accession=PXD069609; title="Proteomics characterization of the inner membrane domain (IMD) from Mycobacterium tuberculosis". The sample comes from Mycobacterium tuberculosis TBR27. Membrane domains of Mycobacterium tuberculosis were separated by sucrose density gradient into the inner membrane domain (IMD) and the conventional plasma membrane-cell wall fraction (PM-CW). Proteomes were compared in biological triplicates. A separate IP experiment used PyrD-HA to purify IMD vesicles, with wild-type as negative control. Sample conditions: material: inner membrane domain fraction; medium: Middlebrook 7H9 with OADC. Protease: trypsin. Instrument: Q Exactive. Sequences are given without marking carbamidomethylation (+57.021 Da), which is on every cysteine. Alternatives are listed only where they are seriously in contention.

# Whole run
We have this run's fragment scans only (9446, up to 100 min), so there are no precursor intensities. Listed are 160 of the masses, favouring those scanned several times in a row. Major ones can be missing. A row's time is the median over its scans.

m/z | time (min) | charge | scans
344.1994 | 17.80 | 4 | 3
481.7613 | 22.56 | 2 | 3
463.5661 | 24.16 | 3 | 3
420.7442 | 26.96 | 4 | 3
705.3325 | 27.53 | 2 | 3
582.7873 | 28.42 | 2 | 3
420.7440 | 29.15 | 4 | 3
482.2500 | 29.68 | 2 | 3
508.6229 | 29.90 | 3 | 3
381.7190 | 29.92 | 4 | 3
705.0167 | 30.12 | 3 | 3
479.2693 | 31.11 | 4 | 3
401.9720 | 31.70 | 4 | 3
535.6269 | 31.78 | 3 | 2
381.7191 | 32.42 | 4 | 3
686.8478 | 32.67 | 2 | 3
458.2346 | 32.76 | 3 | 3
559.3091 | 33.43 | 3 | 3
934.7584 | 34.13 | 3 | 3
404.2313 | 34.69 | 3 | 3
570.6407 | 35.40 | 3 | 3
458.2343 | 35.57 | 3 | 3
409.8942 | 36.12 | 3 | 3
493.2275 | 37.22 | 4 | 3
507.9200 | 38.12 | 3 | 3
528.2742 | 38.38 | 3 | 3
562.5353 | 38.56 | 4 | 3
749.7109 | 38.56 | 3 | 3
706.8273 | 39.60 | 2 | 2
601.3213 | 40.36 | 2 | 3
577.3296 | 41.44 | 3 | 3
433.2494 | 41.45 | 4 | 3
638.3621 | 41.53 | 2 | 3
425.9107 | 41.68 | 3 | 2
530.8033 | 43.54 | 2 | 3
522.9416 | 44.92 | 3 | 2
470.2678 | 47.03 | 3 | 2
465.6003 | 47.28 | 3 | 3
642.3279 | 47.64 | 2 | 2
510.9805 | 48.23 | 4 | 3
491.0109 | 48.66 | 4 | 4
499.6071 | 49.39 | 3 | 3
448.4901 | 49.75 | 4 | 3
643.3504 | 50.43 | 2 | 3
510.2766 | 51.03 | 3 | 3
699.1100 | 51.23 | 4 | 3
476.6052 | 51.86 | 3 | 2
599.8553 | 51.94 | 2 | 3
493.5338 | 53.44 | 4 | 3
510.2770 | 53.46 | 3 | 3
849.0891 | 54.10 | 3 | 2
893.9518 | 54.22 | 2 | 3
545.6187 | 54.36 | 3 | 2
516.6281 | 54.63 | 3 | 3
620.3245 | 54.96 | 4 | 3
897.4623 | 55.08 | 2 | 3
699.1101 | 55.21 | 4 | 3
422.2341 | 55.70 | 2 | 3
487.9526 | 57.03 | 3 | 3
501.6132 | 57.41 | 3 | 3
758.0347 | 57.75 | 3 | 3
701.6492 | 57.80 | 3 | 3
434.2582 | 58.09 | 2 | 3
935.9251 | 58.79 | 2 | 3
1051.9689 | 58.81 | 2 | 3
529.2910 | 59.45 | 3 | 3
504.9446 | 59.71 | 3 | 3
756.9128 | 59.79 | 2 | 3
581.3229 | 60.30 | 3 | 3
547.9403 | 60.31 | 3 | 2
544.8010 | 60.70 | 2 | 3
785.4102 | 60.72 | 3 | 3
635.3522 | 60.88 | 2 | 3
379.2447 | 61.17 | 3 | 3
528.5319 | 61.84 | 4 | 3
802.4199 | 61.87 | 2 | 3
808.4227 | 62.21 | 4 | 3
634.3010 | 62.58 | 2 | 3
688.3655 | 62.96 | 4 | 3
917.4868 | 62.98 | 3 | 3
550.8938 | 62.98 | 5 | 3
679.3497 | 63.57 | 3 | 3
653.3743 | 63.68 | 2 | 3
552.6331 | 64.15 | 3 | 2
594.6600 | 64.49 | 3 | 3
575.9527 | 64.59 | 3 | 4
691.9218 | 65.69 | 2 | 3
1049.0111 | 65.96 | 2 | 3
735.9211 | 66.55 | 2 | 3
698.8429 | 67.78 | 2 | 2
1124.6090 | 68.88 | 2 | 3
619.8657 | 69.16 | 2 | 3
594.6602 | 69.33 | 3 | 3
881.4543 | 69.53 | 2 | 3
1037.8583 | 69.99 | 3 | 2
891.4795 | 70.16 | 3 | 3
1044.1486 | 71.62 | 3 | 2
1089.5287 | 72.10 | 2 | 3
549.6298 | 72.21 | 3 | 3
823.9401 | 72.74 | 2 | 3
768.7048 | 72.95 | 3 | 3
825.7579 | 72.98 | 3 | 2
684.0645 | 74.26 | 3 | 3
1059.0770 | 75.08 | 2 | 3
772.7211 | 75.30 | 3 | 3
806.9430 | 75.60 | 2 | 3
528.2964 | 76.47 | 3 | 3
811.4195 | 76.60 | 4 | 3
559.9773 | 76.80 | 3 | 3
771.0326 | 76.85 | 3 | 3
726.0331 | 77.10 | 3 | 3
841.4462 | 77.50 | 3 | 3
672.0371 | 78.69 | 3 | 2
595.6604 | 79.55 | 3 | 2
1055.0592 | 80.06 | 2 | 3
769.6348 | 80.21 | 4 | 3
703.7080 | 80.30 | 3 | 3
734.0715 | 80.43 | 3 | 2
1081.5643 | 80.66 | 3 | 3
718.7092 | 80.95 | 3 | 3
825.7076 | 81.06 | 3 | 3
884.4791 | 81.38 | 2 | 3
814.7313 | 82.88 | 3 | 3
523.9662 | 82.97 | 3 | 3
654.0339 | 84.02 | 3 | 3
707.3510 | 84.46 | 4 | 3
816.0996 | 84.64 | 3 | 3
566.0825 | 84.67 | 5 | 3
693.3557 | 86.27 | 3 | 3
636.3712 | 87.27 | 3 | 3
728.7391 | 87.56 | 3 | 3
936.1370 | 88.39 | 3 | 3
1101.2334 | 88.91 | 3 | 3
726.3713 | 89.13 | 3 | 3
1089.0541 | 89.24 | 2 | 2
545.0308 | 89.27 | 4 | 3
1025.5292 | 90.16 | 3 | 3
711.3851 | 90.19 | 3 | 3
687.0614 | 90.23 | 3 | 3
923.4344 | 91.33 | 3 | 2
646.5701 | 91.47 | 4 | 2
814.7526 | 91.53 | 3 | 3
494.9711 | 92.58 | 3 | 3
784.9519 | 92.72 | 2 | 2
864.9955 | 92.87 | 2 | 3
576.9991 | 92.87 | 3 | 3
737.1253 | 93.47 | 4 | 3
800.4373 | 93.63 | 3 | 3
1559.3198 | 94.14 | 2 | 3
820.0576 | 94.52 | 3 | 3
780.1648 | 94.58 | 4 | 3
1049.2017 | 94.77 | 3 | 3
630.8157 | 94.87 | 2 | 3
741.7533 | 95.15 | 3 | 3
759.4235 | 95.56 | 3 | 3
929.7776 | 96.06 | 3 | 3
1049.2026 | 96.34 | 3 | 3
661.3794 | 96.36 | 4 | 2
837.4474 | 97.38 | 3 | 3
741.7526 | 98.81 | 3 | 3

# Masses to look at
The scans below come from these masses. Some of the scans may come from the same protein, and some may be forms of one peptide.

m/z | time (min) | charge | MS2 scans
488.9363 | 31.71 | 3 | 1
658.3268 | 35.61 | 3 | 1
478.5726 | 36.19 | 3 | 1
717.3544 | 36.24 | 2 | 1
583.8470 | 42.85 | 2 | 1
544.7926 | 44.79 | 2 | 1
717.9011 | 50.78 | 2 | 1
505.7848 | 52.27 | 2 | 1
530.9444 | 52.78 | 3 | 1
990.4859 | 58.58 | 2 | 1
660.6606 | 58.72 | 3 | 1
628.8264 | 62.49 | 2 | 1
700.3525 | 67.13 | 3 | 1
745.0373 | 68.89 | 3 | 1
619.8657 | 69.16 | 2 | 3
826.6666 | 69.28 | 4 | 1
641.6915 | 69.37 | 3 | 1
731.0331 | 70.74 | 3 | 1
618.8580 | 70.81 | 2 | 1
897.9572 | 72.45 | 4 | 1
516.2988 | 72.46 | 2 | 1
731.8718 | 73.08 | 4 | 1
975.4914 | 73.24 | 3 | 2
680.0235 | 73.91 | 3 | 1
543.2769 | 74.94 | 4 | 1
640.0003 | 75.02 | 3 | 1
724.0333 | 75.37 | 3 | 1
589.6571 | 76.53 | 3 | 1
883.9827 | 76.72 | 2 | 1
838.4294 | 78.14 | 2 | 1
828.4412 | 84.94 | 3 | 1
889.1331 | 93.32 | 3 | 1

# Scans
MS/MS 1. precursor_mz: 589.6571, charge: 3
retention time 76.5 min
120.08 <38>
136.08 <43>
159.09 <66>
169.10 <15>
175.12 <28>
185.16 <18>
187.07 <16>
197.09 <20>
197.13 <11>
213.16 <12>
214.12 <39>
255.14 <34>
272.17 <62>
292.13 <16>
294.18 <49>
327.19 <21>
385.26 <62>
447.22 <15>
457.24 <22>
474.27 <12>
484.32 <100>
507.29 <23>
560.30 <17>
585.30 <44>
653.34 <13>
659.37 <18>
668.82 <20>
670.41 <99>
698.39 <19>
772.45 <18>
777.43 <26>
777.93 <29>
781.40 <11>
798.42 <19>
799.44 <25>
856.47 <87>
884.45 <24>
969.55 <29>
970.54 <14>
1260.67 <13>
Call: VNPPVYQLGEWVIPR (confidence 0.99)
Source protein: Putative cytochrome P450 138 (cyp138, P9WPM3)
Matched peaks: 484.32 y4, 670.41 y5, 856.47 y7, 159.09 immonium W, 272.17 y2, 385.26 y3, 294.18 internal-PPV, 585.30 internal-PPVYQ, 136.08 immonium Y, 214.12 b2, 255.14 y2-NH3, 777.93 y13++ 13C, 969.55 y8, 175.12 y1, 777.43 y13++, 507.29 b5, 457.24 internal-PPVY, 327.19 y5-NH3++, 197.09 b2-NH3, 798.42 b7, 698.39 internal-PPVYQL, 185.16 internal-VI-CO, 292.13 internal-YQ, 187.07 internal-GE, 1260.67 y10, 213.16 internal-VI, 197.13 internal-PV

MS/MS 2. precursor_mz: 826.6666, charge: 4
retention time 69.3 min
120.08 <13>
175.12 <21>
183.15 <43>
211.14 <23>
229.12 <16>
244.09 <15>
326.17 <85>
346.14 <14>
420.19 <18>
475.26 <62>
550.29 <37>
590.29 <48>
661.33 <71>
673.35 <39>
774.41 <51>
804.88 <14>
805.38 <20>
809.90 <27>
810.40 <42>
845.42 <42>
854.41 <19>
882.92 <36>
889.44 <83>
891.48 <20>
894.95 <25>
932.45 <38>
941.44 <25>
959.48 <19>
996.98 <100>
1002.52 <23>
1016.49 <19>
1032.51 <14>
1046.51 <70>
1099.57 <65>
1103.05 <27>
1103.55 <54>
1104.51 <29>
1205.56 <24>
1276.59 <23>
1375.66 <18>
Call: LDELADQLRQEHCVGVEVLPLDLADTQAR (confidence 0.90)
Source protein: Ketoacyl reductase (A4S10_01638, A0A045KIY9)
Matched peaks: 996.98 b17++, 326.17 internal-PLD, 889.44 y8, 661.33 y6, 1046.51 b18++, 1099.57 y10, 475.26 y4, 1103.55 b19++ 13C, 774.41 y7, 590.29 y5, 183.15 internal-LP-CO, 932.45 b16++, 550.29 y10++, 882.92 b15++, 1103.05 b19++, 211.14 internal-LP, 1002.52 y9, 175.12 y1, 805.38 b13++ 13C, 854.41 b14++, 229.12 b2, 244.09 internal-DQ, 804.88 b13++

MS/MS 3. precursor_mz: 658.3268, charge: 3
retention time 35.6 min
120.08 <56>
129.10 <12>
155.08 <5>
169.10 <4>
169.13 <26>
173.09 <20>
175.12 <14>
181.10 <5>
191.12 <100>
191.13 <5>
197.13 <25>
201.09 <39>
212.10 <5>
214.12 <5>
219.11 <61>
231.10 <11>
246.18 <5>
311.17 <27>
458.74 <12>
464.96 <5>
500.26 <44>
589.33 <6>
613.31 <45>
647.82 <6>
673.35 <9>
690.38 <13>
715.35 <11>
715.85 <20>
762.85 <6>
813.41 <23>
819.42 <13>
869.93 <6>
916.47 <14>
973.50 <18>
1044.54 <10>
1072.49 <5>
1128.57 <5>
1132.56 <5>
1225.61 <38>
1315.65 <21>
Call: AFEPVNPSSAGPNSDEKVK (confidence 0.99)
Source protein: Mycosin-2 (mycP2, O05458)
Matched peaks: 191.12 a2, 219.11 b2, 120.08 immonium F, 311.17 internal-PVN, 169.13 internal-PV-CO, 197.13 internal-PV, 813.41 y16++, 1315.65 y13, 973.50 y9, 916.47 y8, 819.42 y7, 458.74 y8++, 129.10 y1-H2O, 715.35 y14++, 1044.54 y10, 155.08 internal-GP, 214.12 internal-VN, 246.18 y2, 212.10 internal-NP

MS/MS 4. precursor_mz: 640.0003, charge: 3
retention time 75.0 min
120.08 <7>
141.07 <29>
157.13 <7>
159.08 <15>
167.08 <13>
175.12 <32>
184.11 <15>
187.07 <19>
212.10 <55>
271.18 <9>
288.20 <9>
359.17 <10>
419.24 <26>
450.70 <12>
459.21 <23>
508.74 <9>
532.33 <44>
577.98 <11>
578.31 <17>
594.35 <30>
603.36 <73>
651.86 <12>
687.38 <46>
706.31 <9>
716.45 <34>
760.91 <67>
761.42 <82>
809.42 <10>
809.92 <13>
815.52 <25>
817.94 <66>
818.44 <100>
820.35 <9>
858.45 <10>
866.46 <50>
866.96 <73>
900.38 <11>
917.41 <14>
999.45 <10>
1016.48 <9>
Call: ADPNFADRTDVLALMLR (confidence 0.99)
Source protein: Putative cytochrome P450 138 (cyp138, P9WPM3)
Matched peaks: 818.44 y14++ 13C, 761.42 y13++ 13C, 866.96 y15++ 13C, 603.36 y5, 760.91 y13++, 817.94 y14++, 212.10 internal-PN, 866.46 y15++, 687.38 y12++, 532.33 y4, 716.45 y6, 175.12 y1, 594.35 y10++, 419.24 y3, 815.52 y7, 187.07 b2, 578.31 y15+++ 13C, 159.08 a2, 184.11 internal-PN-CO, 809.92 y14-NH3++ 13C, 651.86 y11++, 577.98 y15+++, 359.17 internal-PNF, 809.42 y14-NH3++, 288.20 y2, 271.18 y2-NH3, 120.08 immonium F

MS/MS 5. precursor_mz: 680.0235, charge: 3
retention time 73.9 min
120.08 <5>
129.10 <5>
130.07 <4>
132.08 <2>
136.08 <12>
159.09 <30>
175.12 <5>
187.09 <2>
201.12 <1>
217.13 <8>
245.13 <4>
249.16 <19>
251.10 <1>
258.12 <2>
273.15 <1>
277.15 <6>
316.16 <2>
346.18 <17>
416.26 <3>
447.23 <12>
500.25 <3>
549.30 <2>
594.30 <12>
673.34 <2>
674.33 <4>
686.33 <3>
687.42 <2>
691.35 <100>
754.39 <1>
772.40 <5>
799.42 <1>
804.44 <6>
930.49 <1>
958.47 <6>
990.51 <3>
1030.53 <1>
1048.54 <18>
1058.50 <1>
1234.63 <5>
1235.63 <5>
Call: YIGSKPSPFAWIPFGGGTR (confidence 0.90)
Source protein: Putative cytochrome P450 138 (cyp138, P9WPM3)
Matched peaks: 691.35 y7, 159.09 immonium W, 249.16 a2, 1048.54 b10, 346.18 y7++, 594.30 y6, 136.08 immonium Y, 447.23 y5, 217.13 internal-PF-CO, 804.44 y8, 277.15 b2, 1235.63 b11 13C, 120.08 immonium F, 175.12 y1, 1234.63 b11, 245.13 internal-PF, 990.51 y9, 686.33 internal-PSPFAW, 500.25 internal-PSPFA, 673.34 y7-H2O, 549.30 b5, 316.16 b3-H2O, 258.12 internal-AW, 273.15 internal-GSK, 1030.53 b10-H2O

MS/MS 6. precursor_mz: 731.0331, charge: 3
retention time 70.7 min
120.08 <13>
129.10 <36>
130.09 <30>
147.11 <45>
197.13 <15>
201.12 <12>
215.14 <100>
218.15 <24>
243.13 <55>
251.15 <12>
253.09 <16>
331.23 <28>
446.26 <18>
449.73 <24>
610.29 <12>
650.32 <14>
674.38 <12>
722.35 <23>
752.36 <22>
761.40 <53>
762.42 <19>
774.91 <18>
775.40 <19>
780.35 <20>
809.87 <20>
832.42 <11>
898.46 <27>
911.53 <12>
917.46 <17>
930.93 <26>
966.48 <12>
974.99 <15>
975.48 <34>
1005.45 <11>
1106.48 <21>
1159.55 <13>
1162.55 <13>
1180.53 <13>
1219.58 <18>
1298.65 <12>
Call: LEDGLDHLEGTLHSLDDLAK (confidence 0.99)
Source protein: ATPase (Rv1444c, O06815)
Matched peaks: 215.14 a2, 243.13 b2, 761.40 y7, 147.11 y1, 129.10 y1-H2O, 975.48 y18++ 13C, 130.09 y1-NH3, 331.23 y3, 898.46 y8, 930.93 b17++, 218.15 y2, 449.73 y8++, 752.36 a7, 780.35 b7, 775.40 y14++ 13C, 446.26 y4, 774.91 y14++, 917.46 y17++, 253.09 internal-DH, 974.99 y18++, 650.32 y18+++, 1162.55 b11-H2O, 1180.53 b11, 1298.65 y12, 674.38 y6, 201.12 y2-NH3, 966.48 y18-NH3++, 251.15 internal-HL, 832.42 y15++

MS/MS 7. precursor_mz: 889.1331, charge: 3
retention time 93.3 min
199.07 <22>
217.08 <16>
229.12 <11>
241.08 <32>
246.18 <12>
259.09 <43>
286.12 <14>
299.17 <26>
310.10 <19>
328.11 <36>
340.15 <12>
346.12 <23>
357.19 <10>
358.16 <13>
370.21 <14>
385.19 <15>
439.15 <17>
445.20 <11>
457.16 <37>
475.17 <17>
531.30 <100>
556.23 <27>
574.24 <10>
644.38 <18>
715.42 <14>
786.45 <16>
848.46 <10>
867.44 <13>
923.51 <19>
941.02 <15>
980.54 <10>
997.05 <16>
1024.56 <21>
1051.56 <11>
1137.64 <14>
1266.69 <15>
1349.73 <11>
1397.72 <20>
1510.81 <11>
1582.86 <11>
Call: ESEEVVLNALALMELTHAALPGMVK (confidence 0.99)
Source protein: Ketoacyl reductase (A4S10_01638, A0A045KIY9)
Matched peaks: 531.30 y5, 259.09 internal-EE, 457.16 b4-H2O, 328.11 b3-H2O, 241.08 internal-EE-H2O, 556.23 b5-H2O, 299.17 internal-LNA, 346.12 b3, 199.07 b2-H2O, 1024.56 y10, 1397.72 y13, 923.51 y9, 644.38 y6, 475.17 b4, 786.45 y8, 217.08 b2, 997.05 y19++, 1266.69 y12, 385.19 internal-PGMV, 370.21 internal-NALA, 715.42 y7, 1137.64 y11, 286.12 internal-PGM, 358.16 internal-EEV, 246.18 y2, 340.15 internal-EEV-H2O, 229.12 internal-EV, 1510.81 y14, 445.20 internal-SEEV, 574.24 b5

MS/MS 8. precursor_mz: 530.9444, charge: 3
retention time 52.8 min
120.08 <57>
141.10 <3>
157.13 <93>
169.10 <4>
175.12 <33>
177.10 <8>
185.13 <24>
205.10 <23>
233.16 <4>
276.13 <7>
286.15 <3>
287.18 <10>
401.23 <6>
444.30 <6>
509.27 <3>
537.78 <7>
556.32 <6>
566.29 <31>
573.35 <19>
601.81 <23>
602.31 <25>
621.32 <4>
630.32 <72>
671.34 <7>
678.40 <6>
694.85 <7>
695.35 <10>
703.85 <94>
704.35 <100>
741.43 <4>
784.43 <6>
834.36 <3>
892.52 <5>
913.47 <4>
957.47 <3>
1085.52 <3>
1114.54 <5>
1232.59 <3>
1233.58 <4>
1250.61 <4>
Call: AIFGAGGSELDELRR (confidence 0.99)
Source protein: Putative cytochrome P450 138 (cyp138, P9WPM3)
Matched peaks: 704.35 y13++ 13C, 703.85 y13++, 157.13 a2, 630.32 y12++, 120.08 immonium F, 175.12 y1, 566.29 y10++, 602.31 y11++ 13C, 185.13 b2, 601.81 y11++, 205.10 internal-FG, 573.35 y4, 287.18 y4++, 695.35 y13-NH3++, 177.10 internal-FG-CO, 671.34 y5-NH3, 694.85 y13-H2O++, 537.78 y9++, 276.13 internal-FGA, 401.23 y6++, 444.30 y3, 556.32 y4-NH3, 784.43 y6-NH3, 1114.54 y10-NH3, 621.32 y12-H2O++, 913.47 y7-NH3, 509.27 y8++

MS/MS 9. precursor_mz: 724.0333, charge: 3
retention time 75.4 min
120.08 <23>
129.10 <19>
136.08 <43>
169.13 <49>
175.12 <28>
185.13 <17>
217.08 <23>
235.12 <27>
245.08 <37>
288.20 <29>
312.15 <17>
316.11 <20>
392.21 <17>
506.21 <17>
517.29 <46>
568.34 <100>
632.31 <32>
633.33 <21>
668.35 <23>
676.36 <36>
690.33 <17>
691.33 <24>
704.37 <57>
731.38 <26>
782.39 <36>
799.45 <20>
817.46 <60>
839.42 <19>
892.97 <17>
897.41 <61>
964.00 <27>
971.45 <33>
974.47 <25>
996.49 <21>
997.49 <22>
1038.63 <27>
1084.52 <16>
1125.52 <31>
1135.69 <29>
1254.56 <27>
Call: HPDVLAALVEEVDNGGHELR (confidence 0.99)
Source protein: Putative cytochrome P450 138 (cyp138, P9WPM3)
Matched peaks: 897.41 y8, 817.46 b8, 704.37 b7, 782.39 y7, 1125.52 y10, 288.20 y2, 175.12 y1, 235.12 b2, 1254.56 y11, 668.35 y6, 997.49 y9 13C, 996.49 y9, 633.33 b6, 799.45 b8-H2O, 312.15 internal-PDV

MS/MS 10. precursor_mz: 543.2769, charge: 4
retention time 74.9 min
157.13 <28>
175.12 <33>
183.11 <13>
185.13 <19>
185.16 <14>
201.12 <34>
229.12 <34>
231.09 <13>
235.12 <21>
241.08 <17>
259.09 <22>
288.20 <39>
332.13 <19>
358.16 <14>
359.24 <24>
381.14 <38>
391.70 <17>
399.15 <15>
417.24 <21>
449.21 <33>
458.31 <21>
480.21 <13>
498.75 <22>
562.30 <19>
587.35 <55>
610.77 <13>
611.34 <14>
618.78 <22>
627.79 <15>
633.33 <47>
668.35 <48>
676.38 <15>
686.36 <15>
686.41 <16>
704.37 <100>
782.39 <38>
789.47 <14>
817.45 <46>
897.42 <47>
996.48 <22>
Same neutral mass as scan 9, at another charge and at about the same time. The peaks in common include that scan's b7, b8, y1, y2, y6, y7, y8 and y9.
Call: HPDVLAALVEEVDNGGHELR (confidence 0.99)
Source protein: Putative cytochrome P450 138 (cyp138, P9WPM3)
Matched peaks: 704.37 b7, 668.35 y6, 633.33 b6, 897.42 y8, 817.45 b8, 288.20 y2, 782.39 y7, 201.12 internal-VE-CO, 229.12 internal-VE, 175.12 y1, 449.21 b4, 157.13 internal-LA-CO, 259.09 internal-EE, 996.48 y9, 618.78 y11-H2O++, 498.75 y9++, 235.12 b2, 417.24 y3, 332.13 b3-H2O, 185.13 internal-LA, 562.30 b5, 241.08 internal-EE-H2O, 391.70 y7++, 627.79 y11++, 676.38 a7, 686.36 b7-H2O, 358.16 internal-VEE, 789.47 a8, 231.09 internal-EE-CO

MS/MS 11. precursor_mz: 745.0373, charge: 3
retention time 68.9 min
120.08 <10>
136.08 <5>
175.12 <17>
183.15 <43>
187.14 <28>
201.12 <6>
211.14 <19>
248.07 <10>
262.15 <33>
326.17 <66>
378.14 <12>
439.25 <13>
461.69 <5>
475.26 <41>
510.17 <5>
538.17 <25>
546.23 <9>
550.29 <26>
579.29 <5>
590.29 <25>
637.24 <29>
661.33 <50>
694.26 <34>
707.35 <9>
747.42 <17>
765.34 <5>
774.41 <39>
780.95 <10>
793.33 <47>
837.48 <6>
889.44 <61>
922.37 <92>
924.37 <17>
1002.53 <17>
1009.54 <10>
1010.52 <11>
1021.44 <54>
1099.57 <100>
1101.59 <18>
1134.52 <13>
Compared with scan 2, the neutral mass is about 1070.55 Da lighter. Recurring here: that scan's y4, y5, y6, y7, y8, y9, y10 and y10++.
Call: [-17.0265]-QEHCVGVEVLPLDLADTQAR (confidence 0.99)
Source protein: Ketoacyl reductase (A4S10_01638, A0A045KIY9)
Matched peaks: 1099.57 y10, 922.37 b8, 326.17 internal-PLD, 889.44 y8, 1021.44 b9, 661.33 y6, 793.33 b7, 183.15 internal-LP-CO, 475.26 y4, 774.41 y7, 694.26 b6, 637.24 b5, 550.29 y10++, 590.29 y5, 538.17 b4, 211.14 internal-LP, 175.12 y1, 1002.53 y9, 439.25 internal-EVLP, 1134.52 b10, 378.14 b3, 510.17 a4, 461.69 b8++, 765.34 a7

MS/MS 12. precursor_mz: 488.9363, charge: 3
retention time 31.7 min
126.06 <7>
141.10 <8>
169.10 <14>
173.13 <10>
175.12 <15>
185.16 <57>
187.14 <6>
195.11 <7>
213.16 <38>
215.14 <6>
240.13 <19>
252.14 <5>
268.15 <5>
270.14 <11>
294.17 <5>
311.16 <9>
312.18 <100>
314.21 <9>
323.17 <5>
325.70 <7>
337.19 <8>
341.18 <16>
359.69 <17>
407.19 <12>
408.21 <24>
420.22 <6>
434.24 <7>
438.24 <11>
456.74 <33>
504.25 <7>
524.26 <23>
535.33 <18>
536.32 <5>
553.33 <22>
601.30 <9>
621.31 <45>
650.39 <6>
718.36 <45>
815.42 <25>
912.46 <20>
Call: VITPAAPPPPPDHR (confidence 0.99)
Source protein: Mycosin-2 (mycP2, O05458)
Matched peaks: 312.18 y2, 185.16 a2, 621.31 y5, 718.36 y6, 213.16 b2, 456.74 y8++, 815.42 y7, 408.21 y7++, 524.26 y4, 553.33 b6, 912.46 y8, 240.13 internal-PAA, 535.33 b6-H2O, 359.69 y6++, 341.18 internal-TPAA, 175.12 y1, 169.10 internal-PA, 407.19 internal-PPPD, 270.14 internal-TPA, 601.30 internal-PPPPPD, 314.21 b3, 311.16 y5++, 337.19 internal-PAAP, 141.10 internal-PA-CO, 195.11 internal-PP, 434.24 internal-PAAPP, 504.25 internal-PPPPD, 187.14 internal-IT-CO, 650.39 b7, 215.14 internal-IT, 294.17 y2-H2O, 252.14 internal-TPA-H2O

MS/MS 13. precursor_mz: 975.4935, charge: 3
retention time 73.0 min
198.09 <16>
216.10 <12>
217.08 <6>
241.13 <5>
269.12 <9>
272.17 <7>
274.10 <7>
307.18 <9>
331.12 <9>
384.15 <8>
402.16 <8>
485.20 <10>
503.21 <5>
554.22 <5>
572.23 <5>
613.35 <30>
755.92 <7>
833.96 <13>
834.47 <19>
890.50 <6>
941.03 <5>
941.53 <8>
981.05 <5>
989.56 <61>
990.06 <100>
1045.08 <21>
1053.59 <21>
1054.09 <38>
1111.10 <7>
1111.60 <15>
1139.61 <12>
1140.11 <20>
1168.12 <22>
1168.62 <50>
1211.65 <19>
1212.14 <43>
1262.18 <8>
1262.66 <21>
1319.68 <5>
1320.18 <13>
Call: AGSADTSGGDQPTLGVASLEVAVLDANRPR (confidence 0.99)
Source protein: Proteasome subunit alpha (prcA, P9WHU1)
Matched peaks: 990.06 y19++ 13C, 989.56 y19++, 1168.62 y23++ 13C, 1054.09 y20++ 13C, 613.35 y5, 1168.12 y23++, 1053.59 y20++, 1045.08 y20-NH3++, 1140.11 y22++ 13C, 834.47 y16++ 13C, 198.09 b3-H2O, 1111.60 y21++ 13C, 1320.18 y26++ 13C, 833.96 y16++, 1139.61 y22++, 216.10 b3, 485.20 b6-H2O, 269.12 b4-H2O, 307.18 y5++, 331.12 internal-GSAD, 402.16 b5, 384.15 b5-H2O, 941.53 y18++ 13C, 272.17 y2, 1111.10 y21++, 274.10 internal-SAD, 755.92 y14++, 890.50 y17++, 217.08 internal-DT, 981.05 y19-NH3++, 572.23 b7-H2O, 503.21 b6, 941.03 y18++, 1319.68 y26++

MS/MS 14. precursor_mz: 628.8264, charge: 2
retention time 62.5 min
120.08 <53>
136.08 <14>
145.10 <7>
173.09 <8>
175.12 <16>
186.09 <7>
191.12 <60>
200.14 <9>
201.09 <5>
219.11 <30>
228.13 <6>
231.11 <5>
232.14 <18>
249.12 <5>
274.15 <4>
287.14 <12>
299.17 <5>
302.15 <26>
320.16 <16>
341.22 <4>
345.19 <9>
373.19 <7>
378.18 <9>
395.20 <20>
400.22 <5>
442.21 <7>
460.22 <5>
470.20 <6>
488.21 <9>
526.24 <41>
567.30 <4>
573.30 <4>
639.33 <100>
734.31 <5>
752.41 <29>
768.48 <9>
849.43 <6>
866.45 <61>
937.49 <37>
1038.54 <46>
Call: AFTANILMYGR (confidence 0.99)
Source protein: Putative cytochrome P450 138 (cyp138, P9WPM3)
Matched peaks: 639.33 y5, 866.45 y7, 191.12 a2, 120.08 immonium F, 1038.54 y9, 526.24 y4, 937.49 y8, 219.11 b2, 752.41 y6, 302.15 b3-H2O, 395.20 y3, 232.14 y2, 175.12 y1, 320.16 b3, 136.08 immonium Y, 287.14 internal-TAN, 378.18 y3-NH3, 488.21 b5-NH3, 200.14 internal-NI-CO, 173.09 internal-TA, 373.19 b4-H2O, 186.09 internal-AN, 145.10 internal-TA-CO, 228.13 internal-NI, 849.43 y7-NH3, 400.22 internal-TANI, 249.12 internal-FT, 299.17 internal-ANI, 231.11 internal-FT-H2O, 341.22 internal-NIL

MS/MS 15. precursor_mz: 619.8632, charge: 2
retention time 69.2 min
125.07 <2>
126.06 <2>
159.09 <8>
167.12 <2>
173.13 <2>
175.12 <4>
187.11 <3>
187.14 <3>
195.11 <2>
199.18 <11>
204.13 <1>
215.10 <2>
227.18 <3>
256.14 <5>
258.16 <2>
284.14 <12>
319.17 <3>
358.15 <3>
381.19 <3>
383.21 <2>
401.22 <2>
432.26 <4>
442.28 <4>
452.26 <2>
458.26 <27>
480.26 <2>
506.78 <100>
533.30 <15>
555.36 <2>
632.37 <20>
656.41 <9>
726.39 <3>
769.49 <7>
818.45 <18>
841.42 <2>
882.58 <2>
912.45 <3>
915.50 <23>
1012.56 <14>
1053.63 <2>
Call: LIPPWVTLGSR (confidence 0.99)
Source protein: Putative cytochrome P450 138 (cyp138, P9WPM3)
Matched peaks: 506.78 y9++, 458.26 y8++, 915.50 y8, 632.37 y6, 818.45 y7, 533.30 y5, 1012.56 y9, 284.14 internal-PW, 199.18 a2, 159.09 immonium W, 256.14 internal-PW-CO, 175.12 y1, 432.26 y4, 319.17 y3, 227.18 b2, 381.19 internal-PPW, 383.21 internal-PWV, 195.11 internal-PP, 480.26 internal-PPWV, 401.22 y7-NH3++, 167.12 internal-PP-CO

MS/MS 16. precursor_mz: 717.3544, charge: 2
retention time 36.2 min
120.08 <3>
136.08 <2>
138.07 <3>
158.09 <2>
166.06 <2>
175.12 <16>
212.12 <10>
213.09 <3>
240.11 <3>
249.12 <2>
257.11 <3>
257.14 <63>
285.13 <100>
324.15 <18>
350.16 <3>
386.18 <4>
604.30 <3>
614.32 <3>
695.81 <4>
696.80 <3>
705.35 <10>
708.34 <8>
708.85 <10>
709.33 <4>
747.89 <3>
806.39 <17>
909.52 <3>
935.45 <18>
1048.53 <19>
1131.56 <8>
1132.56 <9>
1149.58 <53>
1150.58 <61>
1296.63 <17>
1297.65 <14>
Call: HFTLETTTAAGER (confidence 0.99)
Source protein: Putative cytochrome P450 138 (cyp138, P9WPM3)
Matched peaks: 285.13 b2, 257.14 a2, 1150.58 y11 13C, 1149.58 y11, 1048.53 y10, 935.45 y9, 806.39 y8, 1296.63 y12, 175.12 y1, 1297.65 y12 13C, 705.35 y7, 708.85 prec-NH3++, 1132.56 y11-NH3, 708.34 prec-H2O++, 1131.56 y11-H2O, 386.18 b3, 120.08 immonium F, 604.30 y6, 249.12 internal-FT, 158.09 y1-NH3

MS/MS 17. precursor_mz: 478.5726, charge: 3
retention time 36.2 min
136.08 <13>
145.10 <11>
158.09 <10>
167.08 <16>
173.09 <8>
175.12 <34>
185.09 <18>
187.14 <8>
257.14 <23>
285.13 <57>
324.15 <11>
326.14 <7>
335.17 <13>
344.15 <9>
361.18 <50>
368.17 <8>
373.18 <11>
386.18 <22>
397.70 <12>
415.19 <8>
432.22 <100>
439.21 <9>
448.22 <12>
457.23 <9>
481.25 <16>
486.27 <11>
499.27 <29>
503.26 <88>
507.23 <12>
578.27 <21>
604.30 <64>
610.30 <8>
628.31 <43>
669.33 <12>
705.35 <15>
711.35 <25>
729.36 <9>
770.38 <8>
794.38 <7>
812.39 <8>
The same neutral mass as scan 16, in a different charge state and at about the same time. The peaks in common include scan 16's b2, b3, y1, y6 and y7.
Call: HFTLETTTAAGER (confidence 0.99)
Source protein: Putative cytochrome P450 138 (cyp138, P9WPM3)
Matched peaks: 432.22 y4, 503.26 y5, 604.30 y6, 285.13 b2, 361.18 y3, 628.31 b5, 175.12 y1, 499.27 b4, 711.35 b6-H2O, 257.14 a2, 386.18 b3, 481.25 b4-H2O, 705.35 y7, 145.10 internal-TA-CO, 158.09 y1-NH3, 457.23 b8-H2O++, 344.15 y3-NH3, 729.36 b6, 173.09 internal-TA, 415.19 y4-NH3, 812.39 b7-H2O, 368.17 b3-H2O, 610.30 b5-H2O

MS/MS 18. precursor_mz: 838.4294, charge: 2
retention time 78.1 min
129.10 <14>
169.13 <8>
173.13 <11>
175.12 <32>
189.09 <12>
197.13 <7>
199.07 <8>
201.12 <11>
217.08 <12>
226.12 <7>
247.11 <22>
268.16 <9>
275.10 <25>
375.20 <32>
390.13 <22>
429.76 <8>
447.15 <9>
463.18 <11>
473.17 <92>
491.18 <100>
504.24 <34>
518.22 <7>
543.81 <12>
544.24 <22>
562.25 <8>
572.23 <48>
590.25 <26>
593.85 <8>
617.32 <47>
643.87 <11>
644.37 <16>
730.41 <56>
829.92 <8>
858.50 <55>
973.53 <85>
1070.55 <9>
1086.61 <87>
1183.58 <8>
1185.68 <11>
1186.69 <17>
Call: [-17.0265]-QYDTVIDKLIEAER (confidence 0.99)
Source protein: Putative cytochrome P450 138 (cyp138, P9WPM3)
Matched peaks: 491.18 b4, 473.17 b4-H2O, 1086.61 y9, 973.53 y8, 730.41 y6, 858.50 y7, 572.23 b5-H2O, 617.32 y5, 504.24 y4, 375.20 y3, 175.12 y1, 590.25 b5, 275.10 b2, 390.13 b3, 247.11 a2, 644.37 y11++ 13C, 217.08 internal-DT, 543.81 y9++, 189.09 internal-DT-CO, 173.13 internal-TV-CO, 1185.68 y10, 463.18 a4, 643.87 y11++, 201.12 internal-TV, 829.92 prec-NH3++, 199.07 internal-DT-H2O, 562.25 a5, 429.76 y7++

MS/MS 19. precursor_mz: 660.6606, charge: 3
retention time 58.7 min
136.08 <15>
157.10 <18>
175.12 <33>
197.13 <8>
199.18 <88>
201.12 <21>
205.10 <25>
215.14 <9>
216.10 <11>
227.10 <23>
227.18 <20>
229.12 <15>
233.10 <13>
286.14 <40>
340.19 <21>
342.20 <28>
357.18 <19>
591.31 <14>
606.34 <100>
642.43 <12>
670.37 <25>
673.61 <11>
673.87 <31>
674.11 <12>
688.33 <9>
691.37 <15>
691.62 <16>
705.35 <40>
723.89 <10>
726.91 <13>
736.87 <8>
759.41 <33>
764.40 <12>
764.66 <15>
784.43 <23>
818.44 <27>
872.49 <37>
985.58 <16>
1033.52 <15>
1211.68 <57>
Call: TMAELNSSLSQLNSTVER (confidence 0.90)
Source protein: ATPase (Rv1444c, O06815)
Matched peaks: 705.35 y6, 175.12 y1, 818.44 y7, 205.10 a2, 1033.52 y9, 591.31 y5, 233.10 b2, 688.33 y6-NH3

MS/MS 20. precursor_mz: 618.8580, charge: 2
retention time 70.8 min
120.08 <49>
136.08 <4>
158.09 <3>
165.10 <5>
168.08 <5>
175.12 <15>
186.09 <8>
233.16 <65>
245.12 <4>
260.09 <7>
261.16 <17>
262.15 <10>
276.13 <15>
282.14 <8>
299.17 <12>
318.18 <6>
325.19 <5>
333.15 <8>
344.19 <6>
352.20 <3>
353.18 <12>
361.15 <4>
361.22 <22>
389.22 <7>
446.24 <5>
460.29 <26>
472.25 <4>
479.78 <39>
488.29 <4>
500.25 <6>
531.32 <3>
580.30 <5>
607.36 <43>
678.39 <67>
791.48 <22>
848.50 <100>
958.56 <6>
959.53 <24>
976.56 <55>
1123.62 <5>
Call: LFQGLAFVVSR (confidence 0.99)
Source protein: Putative cytochrome P450 138 (cyp138, P9WPM3)
Matched peaks: 848.50 y8, 678.39 y6, 233.16 a2, 976.56 y9, 120.08 immonium F, 607.36 y5, 479.78 y9-H2O++, 460.29 y4, 959.53 y9-NH3, 791.48 y7, 361.22 y3, 261.16 b2, 175.12 y1, 276.13 internal-FQ, 299.17 internal-QGL, 262.15 y2, 186.09 internal-QG, 333.15 internal-FQG, 389.22 b3, 344.19 y3-NH3, 318.18 internal-AFV, 1123.62 y10, 446.24 b4, 245.12 y2-NH3, 158.09 y1-NH3

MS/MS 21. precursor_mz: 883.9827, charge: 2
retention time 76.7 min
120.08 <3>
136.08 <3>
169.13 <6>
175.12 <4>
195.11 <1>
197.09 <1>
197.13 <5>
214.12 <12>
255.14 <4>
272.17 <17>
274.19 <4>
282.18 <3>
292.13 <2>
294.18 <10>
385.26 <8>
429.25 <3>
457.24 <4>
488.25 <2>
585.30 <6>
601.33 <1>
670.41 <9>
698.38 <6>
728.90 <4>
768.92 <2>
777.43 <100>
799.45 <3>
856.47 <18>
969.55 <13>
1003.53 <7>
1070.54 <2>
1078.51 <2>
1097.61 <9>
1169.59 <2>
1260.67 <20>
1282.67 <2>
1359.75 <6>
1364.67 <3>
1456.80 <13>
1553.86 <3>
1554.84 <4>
The same neutral mass as scan 1, in a different charge state and at about the same time. The peaks in common include scan 1's y1, y2, y3, y5, y7, y8, y10 and y13++.
Call: VNPPVYQLGEWVIPR (confidence 0.99)
Source protein: Putative cytochrome P450 138 (cyp138, P9WPM3)
Matched peaks: 777.43 y13++, 1260.67 y10, 856.47 y7, 272.17 y2, 969.55 y8, 1456.80 y12, 214.12 b2, 294.18 internal-PPV, 670.41 y5, 1097.61 y9, 385.26 y3, 698.38 internal-PPVYQL, 169.13 internal-PV-CO, 1359.75 y11, 585.30 internal-PPVYQ, 197.13 internal-PV, 457.24 internal-PPVY, 728.90 y12++, 255.14 y2-NH3, 175.12 y1, 1554.84 y13 13C, 136.08 immonium Y, 1553.86 y13, 799.45 y6, 488.25 internal-PVYQ, 768.92 y13-NH3++, 292.13 internal-YQ, 197.09 b2-NH3, 195.11 internal-PP, 601.33 internal-PVYQL

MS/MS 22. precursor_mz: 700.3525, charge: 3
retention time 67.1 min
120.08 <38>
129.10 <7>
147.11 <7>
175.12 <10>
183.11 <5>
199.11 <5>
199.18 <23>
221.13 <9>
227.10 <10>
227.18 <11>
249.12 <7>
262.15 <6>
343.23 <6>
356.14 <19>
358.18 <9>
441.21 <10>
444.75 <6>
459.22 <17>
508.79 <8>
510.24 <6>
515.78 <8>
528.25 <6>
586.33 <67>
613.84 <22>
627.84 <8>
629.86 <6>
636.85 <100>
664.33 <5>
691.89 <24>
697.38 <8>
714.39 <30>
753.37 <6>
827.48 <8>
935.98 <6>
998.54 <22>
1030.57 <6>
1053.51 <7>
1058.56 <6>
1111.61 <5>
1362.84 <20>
Call: [-17.0265]-QVFTSSPEELGNIQPNLSR (confidence 0.99)
Source protein: Putative cytochrome P450 138 (cyp138, P9WPM3)
Matched peaks: 586.33 y5, 120.08 immonium F, 714.39 y6, 998.54 y9, 356.14 internal-PEE, 459.22 b4, 227.10 internal-PE, 175.12 y1, 441.21 b4-H2O, 221.13 internal-FT-CO, 358.18 b3, 827.48 y7, 249.12 internal-FT, 528.25 b5-H2O, 262.15 y2, 183.11 a2, 1111.61 y10, 199.11 internal-PE-CO

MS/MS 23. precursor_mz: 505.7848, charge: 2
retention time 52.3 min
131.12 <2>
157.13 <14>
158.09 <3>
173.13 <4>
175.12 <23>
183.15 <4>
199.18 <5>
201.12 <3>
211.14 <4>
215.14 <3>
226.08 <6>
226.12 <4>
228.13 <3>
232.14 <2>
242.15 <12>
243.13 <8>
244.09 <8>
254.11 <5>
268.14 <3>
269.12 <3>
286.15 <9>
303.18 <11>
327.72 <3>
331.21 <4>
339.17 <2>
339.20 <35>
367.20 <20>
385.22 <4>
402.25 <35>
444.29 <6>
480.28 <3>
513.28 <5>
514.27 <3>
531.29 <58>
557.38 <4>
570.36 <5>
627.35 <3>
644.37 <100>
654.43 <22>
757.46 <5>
Call: [-17.0265]-QAAILEVQR (confidence 0.99)
Source protein: Putative cytochrome P450 138 (cyp138, P9WPM3)
Matched peaks: 644.37 y5, 531.29 y4, 339.20 a4, 402.25 y3, 175.12 y1, 367.20 b4, 303.18 y2, 286.15 y2-NH3, 243.13 internal-LE, 757.46 y6, 513.28 y4-H2O, 254.11 b3, 226.12 a3, 385.22 y3-NH3, 228.13 internal-VQ, 627.35 y5-NH3, 480.28 b5, 215.14 internal-LE-CO, 514.27 y4-NH3, 158.09 y1-NH3

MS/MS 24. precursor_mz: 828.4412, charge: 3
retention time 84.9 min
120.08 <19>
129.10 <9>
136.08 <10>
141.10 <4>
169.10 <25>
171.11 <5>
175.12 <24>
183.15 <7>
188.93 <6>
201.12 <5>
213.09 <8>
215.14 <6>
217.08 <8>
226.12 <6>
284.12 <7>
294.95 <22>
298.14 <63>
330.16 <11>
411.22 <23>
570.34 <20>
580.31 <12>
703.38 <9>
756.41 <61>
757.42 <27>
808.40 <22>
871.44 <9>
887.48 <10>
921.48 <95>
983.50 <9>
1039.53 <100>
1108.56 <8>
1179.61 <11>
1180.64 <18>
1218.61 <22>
Call: HLLTDPMLPAELLPADWPGAGLR (confidence 0.90)
Source protein: Phenylacetic acid degradation operon negative regulatory protein (ERS007681_04005, A0A654TF39)
Matched peaks: 1039.53 y10, 921.48 b8, 298.14 internal-PAE, 756.41 y7, 757.42 y7 13C, 169.10 internal-PA, 175.12 y1, 411.22 internal-LPAE, 1218.61 b11, 808.40 b7, 570.34 y6, 580.31 b5, 330.16 internal-LTD, 871.44 y8, 217.08 internal-TD, 1108.56 y21-NH3++, 213.09 internal-DP, 284.12 internal-PAD, 215.14 internal-LT, 226.12 internal-PGA, 171.11 internal-GL, 141.10 internal-PA-CO

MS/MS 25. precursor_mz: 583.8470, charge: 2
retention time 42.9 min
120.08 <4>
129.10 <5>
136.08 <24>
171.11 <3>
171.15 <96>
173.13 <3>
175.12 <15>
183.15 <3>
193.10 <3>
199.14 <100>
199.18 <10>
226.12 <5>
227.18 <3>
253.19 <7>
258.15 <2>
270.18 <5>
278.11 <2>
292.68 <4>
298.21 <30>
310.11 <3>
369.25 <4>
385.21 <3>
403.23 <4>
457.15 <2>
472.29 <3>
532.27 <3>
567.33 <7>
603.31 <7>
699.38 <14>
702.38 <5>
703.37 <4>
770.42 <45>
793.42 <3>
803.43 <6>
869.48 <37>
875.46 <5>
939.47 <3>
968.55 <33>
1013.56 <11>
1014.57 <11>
Call: VVVVADPQLAR (confidence 0.99)
Source protein: Putative cytochrome P450 138 (cyp138, P9WPM3)
Matched peaks: 199.14 b2, 171.15 a2, 770.42 y7, 869.48 y8, 968.55 y9, 298.21 b3, 175.12 y1, 699.38 y6, 567.33 y5-NH3, 226.12 internal-PQ, 270.18 internal-VVA, 369.25 internal-VVVA, 292.68 y5++, 171.11 internal-VA, 385.21 internal-VVAD
Likely also present: GGYM[+15.9949]DGHPLTVAEVER (3+), giving 278.11 b3, 403.23 y3, 532.27 y4, 603.31 y5, 702.38 y6, 803.43 y7, 1013.56 y9

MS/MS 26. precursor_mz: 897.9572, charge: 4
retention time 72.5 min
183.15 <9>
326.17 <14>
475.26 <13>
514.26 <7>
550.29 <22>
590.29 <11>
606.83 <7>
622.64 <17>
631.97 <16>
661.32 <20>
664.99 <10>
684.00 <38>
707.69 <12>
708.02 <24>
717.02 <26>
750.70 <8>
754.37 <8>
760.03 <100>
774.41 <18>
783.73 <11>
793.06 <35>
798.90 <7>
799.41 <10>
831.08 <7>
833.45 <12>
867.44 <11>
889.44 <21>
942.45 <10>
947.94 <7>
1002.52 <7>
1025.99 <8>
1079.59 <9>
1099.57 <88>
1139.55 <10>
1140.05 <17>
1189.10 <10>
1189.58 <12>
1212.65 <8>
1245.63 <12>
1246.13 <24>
Compared with scan 2, the neutral mass is about 285.16 Da heavier. Recurring here: scan 2's y4, y5, y6, y7, y8, y9, y10 and y10++. Moved by the same mass, divided by the ion's charge: that scan's b17++ to 1139.55 (b19++ here), b19++ to 1245.63 (b21++ here).
Call: ERLDELADQLRQEHCVGVEVLPLDLADTQAR (confidence 0.99)
Source protein: Ketoacyl reductase (A4S10_01638, A0A045KIY9)
Matched peaks: 760.03 b19+++, 1099.57 y10, 684.00 b17+++, 793.06 b20+++, 717.02 b18+++, 708.02 y19+++, 1246.13 b21++ 13C, 550.29 y10++, 889.44 y8, 661.32 y6, 774.41 y7, 1140.05 b19++ 13C, 631.97 b15+++, 326.17 internal-PLD, 475.26 y4, 1245.63 b21++, 590.29 y5, 867.44 b14++, 664.99 b16+++, 942.45 b8, 799.41 b13++ 13C, 1139.55 b19++, 1212.65 y11, 514.26 b4, 1002.52 y9, 798.90 b13++, 606.83 y11++

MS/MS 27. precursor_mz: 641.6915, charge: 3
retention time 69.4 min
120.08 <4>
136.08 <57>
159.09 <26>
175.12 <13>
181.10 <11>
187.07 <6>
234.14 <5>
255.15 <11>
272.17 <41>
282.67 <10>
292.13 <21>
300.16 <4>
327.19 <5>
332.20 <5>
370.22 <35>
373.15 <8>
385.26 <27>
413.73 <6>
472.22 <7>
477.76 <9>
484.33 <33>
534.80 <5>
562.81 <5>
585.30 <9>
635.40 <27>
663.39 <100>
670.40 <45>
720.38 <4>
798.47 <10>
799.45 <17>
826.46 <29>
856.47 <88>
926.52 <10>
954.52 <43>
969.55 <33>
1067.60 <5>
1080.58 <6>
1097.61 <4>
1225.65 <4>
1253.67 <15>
Relative to scan 21, this peptide measures about 156.10 Da heavier. The peaks in common include scan 21's y1, y2, y3, y5, y6, y7, y8 and y9. Shifted by that mass: scan 21's b2 to 370.22 (b3 here).
Call: RVNPPVYQLGEWVIPR (confidence 0.99)
Source protein: Putative cytochrome P450 138 (cyp138, P9WPM3)
Matched peaks: 663.39 b6, 856.47 y7, 136.08 immonium Y, 670.40 y5, 954.52 b8, 272.17 y2, 370.22 b3, 484.33 y4, 969.55 y8, 826.46 b7, 635.40 a6, 385.26 y3, 159.09 immonium W, 292.13 internal-YQ, 799.45 y6, 1253.67 b11, 175.12 y1, 255.15 y2-NH3, 926.52 a8, 798.47 a7, 282.67 b5++, 585.30 internal-PPVYQ, 477.76 b8++, 373.15 internal-GEW, 472.22 internal-GEWV, 1080.58 y9-NH3, 187.07 internal-GE, 413.73 b7++, 234.14 b4++, 562.81 b10++, 1067.60 b9, 332.20 b6++, 327.19 y5-NH3++, 1097.61 y9, 120.08 b2-NH3++, 720.38 b12++, 300.16 internal-LGE

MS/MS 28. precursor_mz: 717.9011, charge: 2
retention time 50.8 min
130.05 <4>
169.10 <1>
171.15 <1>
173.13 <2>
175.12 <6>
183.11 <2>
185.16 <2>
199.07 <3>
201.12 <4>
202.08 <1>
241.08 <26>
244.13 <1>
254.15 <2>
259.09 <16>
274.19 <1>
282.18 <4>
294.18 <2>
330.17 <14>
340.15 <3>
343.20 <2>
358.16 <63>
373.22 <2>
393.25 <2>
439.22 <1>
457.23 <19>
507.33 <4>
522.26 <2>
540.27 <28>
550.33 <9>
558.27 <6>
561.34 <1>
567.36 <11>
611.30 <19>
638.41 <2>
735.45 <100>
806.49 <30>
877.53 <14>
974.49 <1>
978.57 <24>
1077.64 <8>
Call: [+42.0106]-SEVVTAAPAPPVVR (confidence 0.99)
Source protein: Putative cytochrome P450 138 (cyp138, P9WPM3)
Matched peaks: 735.45 y7, 358.16 b3, 806.49 y8, 540.27 b5-H2O, 241.08 b2-H2O, 978.57 y10, 611.30 b6-H2O, 457.23 b4, 259.09 b2, 330.17 a3, 877.53 y9, 567.36 y5, 550.33 y5-NH3, 1077.64 y11, 175.12 y1, 558.27 b5, 201.12 internal-VT, 130.05 b1, 340.15 b3-H2O, 294.18 internal-PPV, 173.13 internal-VT-CO, 183.11 internal-VT-H2O, 393.25 internal-PPVV, 343.20 internal-VTAA, 244.13 internal-TAA, 439.22 b4-H2O, 169.10 internal-AP, 561.34 internal-PAPPVV, 274.19 y2

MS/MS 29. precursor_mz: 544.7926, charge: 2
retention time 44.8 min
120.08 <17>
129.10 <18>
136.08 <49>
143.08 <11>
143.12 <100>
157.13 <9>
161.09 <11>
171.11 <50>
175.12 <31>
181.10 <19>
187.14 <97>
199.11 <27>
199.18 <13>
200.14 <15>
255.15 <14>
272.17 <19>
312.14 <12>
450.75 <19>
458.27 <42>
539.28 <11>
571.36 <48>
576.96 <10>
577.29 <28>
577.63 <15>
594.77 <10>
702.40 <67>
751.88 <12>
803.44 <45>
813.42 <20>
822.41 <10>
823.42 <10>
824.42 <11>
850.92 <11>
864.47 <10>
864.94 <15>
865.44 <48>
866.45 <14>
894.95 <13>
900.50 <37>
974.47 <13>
Call: STPTMLSVPR (confidence 0.99)
Source protein: Endolytic murein transglycosylase (yceG, A0A045JJR1)
Matched peaks: 702.40 y6, 571.36 y5, 803.44 y7, 458.27 y4, 900.50 y8, 175.12 y1, 272.17 y2, 450.75 y8++, 255.15 y2-NH3, 161.09 a2

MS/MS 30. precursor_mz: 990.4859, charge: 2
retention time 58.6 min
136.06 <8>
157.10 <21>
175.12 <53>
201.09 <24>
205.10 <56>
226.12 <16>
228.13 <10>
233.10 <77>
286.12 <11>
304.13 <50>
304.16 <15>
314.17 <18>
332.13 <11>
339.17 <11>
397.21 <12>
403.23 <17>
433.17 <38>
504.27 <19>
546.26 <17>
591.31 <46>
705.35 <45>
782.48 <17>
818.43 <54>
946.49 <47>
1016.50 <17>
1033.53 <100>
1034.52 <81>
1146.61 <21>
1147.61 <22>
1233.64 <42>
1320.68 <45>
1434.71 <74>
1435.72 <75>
The same neutral mass as scan 19, at another charge and at about the same time. The peaks in common include that scan's b2, y1, y5, y6, y7 and y9.
Call: TMAELNSSLSQLNSTVER (confidence 0.99)
Source protein: ATPase (Rv1444c, O06815)
Matched peaks: 1033.53 y9, 1034.52 y9 13C, 233.10 b2, 1435.72 y13 13C, 1434.71 y13, 205.10 a2, 818.43 y7, 175.12 y1, 304.13 b3, 946.49 y8, 591.31 y5, 1320.68 y12, 705.35 y6, 1233.64 y11, 433.17 b4, 201.09 internal-AE, 1147.61 y10 13C, 1146.61 y10, 504.27 y4, 314.17 internal-AEL, 403.23 y3, 546.26 b5, 304.16 y2, 332.13 internal-MAE, 286.12 b3-H2O, 228.13 internal-LN

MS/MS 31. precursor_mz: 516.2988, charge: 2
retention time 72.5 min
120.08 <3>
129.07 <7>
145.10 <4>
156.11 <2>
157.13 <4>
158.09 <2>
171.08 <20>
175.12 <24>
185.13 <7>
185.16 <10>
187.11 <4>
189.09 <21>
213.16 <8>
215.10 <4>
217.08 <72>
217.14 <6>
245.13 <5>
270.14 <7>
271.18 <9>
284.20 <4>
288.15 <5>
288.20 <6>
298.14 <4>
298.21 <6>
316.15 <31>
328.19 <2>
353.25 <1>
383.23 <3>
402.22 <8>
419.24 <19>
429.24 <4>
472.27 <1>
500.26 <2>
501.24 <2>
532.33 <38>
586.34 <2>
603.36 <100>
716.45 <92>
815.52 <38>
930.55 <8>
Relative to scan 4, this peptide measures about 886.40 Da lighter. Shared peaks include that scan's y1, y2, y3, y4, y5, y6 and y7.
Call: TDVLALMLR (confidence 0.99)
Source protein: Putative cytochrome P450 138 (cyp138, P9WPM3)
Matched peaks: 603.36 y5, 716.45 y6, 217.08 b2, 532.33 y4, 815.52 y7, 316.15 b3, 175.12 y1, 189.09 a2, 419.24 y3, 185.16 internal-VL-CO, 271.18 y2-NH3, 213.16 internal-VL, 402.22 y3-NH3, 930.55 y8, 185.13 internal-LA, 288.20 y2, 217.14 internal-LM-CO, 298.21 internal-LAL, 245.13 internal-LM, 288.15 a3, 284.20 internal-VLA, 187.11 internal-DV-CO, 298.14 b3-H2O, 157.13 internal-LA-CO, 215.10 internal-DV, 158.09 y1-NH3, 586.34 y5-NH3, 328.19 internal-DVL

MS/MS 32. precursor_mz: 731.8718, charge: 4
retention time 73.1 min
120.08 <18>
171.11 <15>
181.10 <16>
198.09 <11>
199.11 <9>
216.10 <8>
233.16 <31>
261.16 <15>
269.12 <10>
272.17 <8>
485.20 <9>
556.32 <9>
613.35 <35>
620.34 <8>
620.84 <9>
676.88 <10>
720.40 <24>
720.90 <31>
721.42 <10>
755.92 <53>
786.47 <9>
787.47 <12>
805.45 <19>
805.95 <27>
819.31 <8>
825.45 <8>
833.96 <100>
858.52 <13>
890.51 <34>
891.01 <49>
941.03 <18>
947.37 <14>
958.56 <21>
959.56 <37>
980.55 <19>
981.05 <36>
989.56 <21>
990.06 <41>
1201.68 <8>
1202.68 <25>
Same neutral mass as scan 13, at another charge and at about the same time. Recurring here: scan 13's b3, y2, y5, y14++, y16++, y17++, y18++ and y19++.
Call: AGSADTSGGDQPTLGVASLEVAVLDANRPR (confidence 0.90)
Source protein: Proteasome subunit alpha (prcA, P9WHU1)
Matched peaks: 833.96 y16++, 755.92 y14++, 891.01 y17++ 13C, 990.06 y19++ 13C, 981.05 y19-NH3++, 613.35 y5, 890.51 y17++, 720.90 y13++ 13C, 805.95 y15++ 13C, 720.40 y13++, 989.56 y19++, 980.55 y19-H2O++, 805.45 y15++, 941.03 y18++, 181.10 internal-PT-H2O, 171.11 internal-LG, 947.37 b11, 198.09 b3-H2O, 269.12 b4-H2O, 676.88 y12++, 199.11 internal-PT, 485.20 b6-H2O, 620.84 y11++ 13C, 620.34 y11++, 216.10 b3, 272.17 y2, 819.31 b10, 825.45 y16-NH3++

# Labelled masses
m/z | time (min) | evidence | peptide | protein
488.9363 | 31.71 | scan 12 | VITPAAPPPPPDHR | mycP2
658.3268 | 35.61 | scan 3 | AFEPVNPSSAGPNSDEKVK | mycP2
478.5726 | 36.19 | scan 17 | HFTLETTTAAGER | cyp138
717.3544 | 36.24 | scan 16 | HFTLETTTAAGER | cyp138
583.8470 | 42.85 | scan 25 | VVVVADPQLAR | cyp138
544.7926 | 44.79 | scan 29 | STPTMLSVPR | yceG
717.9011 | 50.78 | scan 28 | [+42.0106]-SEVVTAAPAPPVVR | cyp138
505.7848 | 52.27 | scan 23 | [-17.0265]-QAAILEVQR | cyp138
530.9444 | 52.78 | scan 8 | AIFGAGGSELDELRR | cyp138
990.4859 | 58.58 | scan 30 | TMAELNSSLSQLNSTVER | ATPase (O06815)
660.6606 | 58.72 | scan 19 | TMAELNSSLSQLNSTVER | ATPase (O06815)
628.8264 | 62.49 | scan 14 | AFTANILMYGR | cyp138
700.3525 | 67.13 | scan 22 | [-17.0265]-QVFTSSPEELGNIQPNLSR | cyp138
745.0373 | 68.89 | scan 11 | [-17.0265]-QEHCVGVEVLPLDLADTQAR | Ketoacyl reductase (A0A045KIY9)
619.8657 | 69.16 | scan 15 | LIPPWVTLGSR | cyp138
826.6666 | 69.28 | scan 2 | LDELADQLRQEHCVGVEVLPLDLADTQAR | Ketoacyl reductase (A0A045KIY9)
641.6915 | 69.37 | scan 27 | RVNPPVYQLGEWVIPR | cyp138
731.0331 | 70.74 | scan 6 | LEDGLDHLEGTLHSLDDLAK | ATPase (O06815)
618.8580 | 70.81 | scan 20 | LFQGLAFVVSR | cyp138
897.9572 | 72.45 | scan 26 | ERLDELADQLRQEHCVGVEVLPLDLADTQAR | Ketoacyl reductase (A0A045KIY9)
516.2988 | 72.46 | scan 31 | TDVLALMLR | cyp138
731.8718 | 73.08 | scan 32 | AGSADTSGGDQPTLGVASLEVAVLDANRPR | prcA
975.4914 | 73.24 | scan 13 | AGSADTSGGDQPTLGVASLEVAVLDANRPR | prcA
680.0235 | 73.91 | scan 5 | YIGSKPSPFAWIPFGGGTR | cyp138
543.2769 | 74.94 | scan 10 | HPDVLAALVEEVDNGGHELR | cyp138
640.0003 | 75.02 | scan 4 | ADPNFADRTDVLALMLR | cyp138
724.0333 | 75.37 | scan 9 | HPDVLAALVEEVDNGGHELR | cyp138
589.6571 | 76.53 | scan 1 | VNPPVYQLGEWVIPR | cyp138
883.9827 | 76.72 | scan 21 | VNPPVYQLGEWVIPR | cyp138
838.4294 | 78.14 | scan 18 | [-17.0265]-QYDTVIDKLIEAER | cyp138
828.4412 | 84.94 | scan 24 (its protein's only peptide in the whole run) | HLLTDPMLPAELLPADWPGAGLR | Phenylacetic acid degradation operon negative regulatory protein (A0A654TF39) (rests on one peptide)
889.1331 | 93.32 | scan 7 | ESEEVVLNALALMELTHAALPGMVK | Ketoacyl reductase (A0A045KIY9)

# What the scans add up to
- Scans 1, 4, 5, 8, 9, 10, 14, 15, 16, 17, 18, 20, 21, 22, 23, 25, 27, 28 and 31: 16 peptides of Putative cytochrome P450 138 (cyp138, P9WPM3). These scans cover residues 2-15, 25-35, 49-89, 161-186, 212-242, 285-313, 324-339, 368-386 and 408-420 of its 441 residues.
- Scans 2, 7, 11 and 26: 4 peptides of Ketoacyl reductase (A4S10_01638, A0A045KIY9). These scans cover residues 44-74 and 109-133 of its 267 residues.
- Scans 3 and 12: 2 peptides of Mycosin-2 (mycP2, O05458). These scans cover residues 255-273 and 508-521 of its 550 residues.
- Scans 6, 19 and 30: 2 peptides of ATPase (Rv1444c, O06815). These scans cover residues 45-82 of its 136 residues.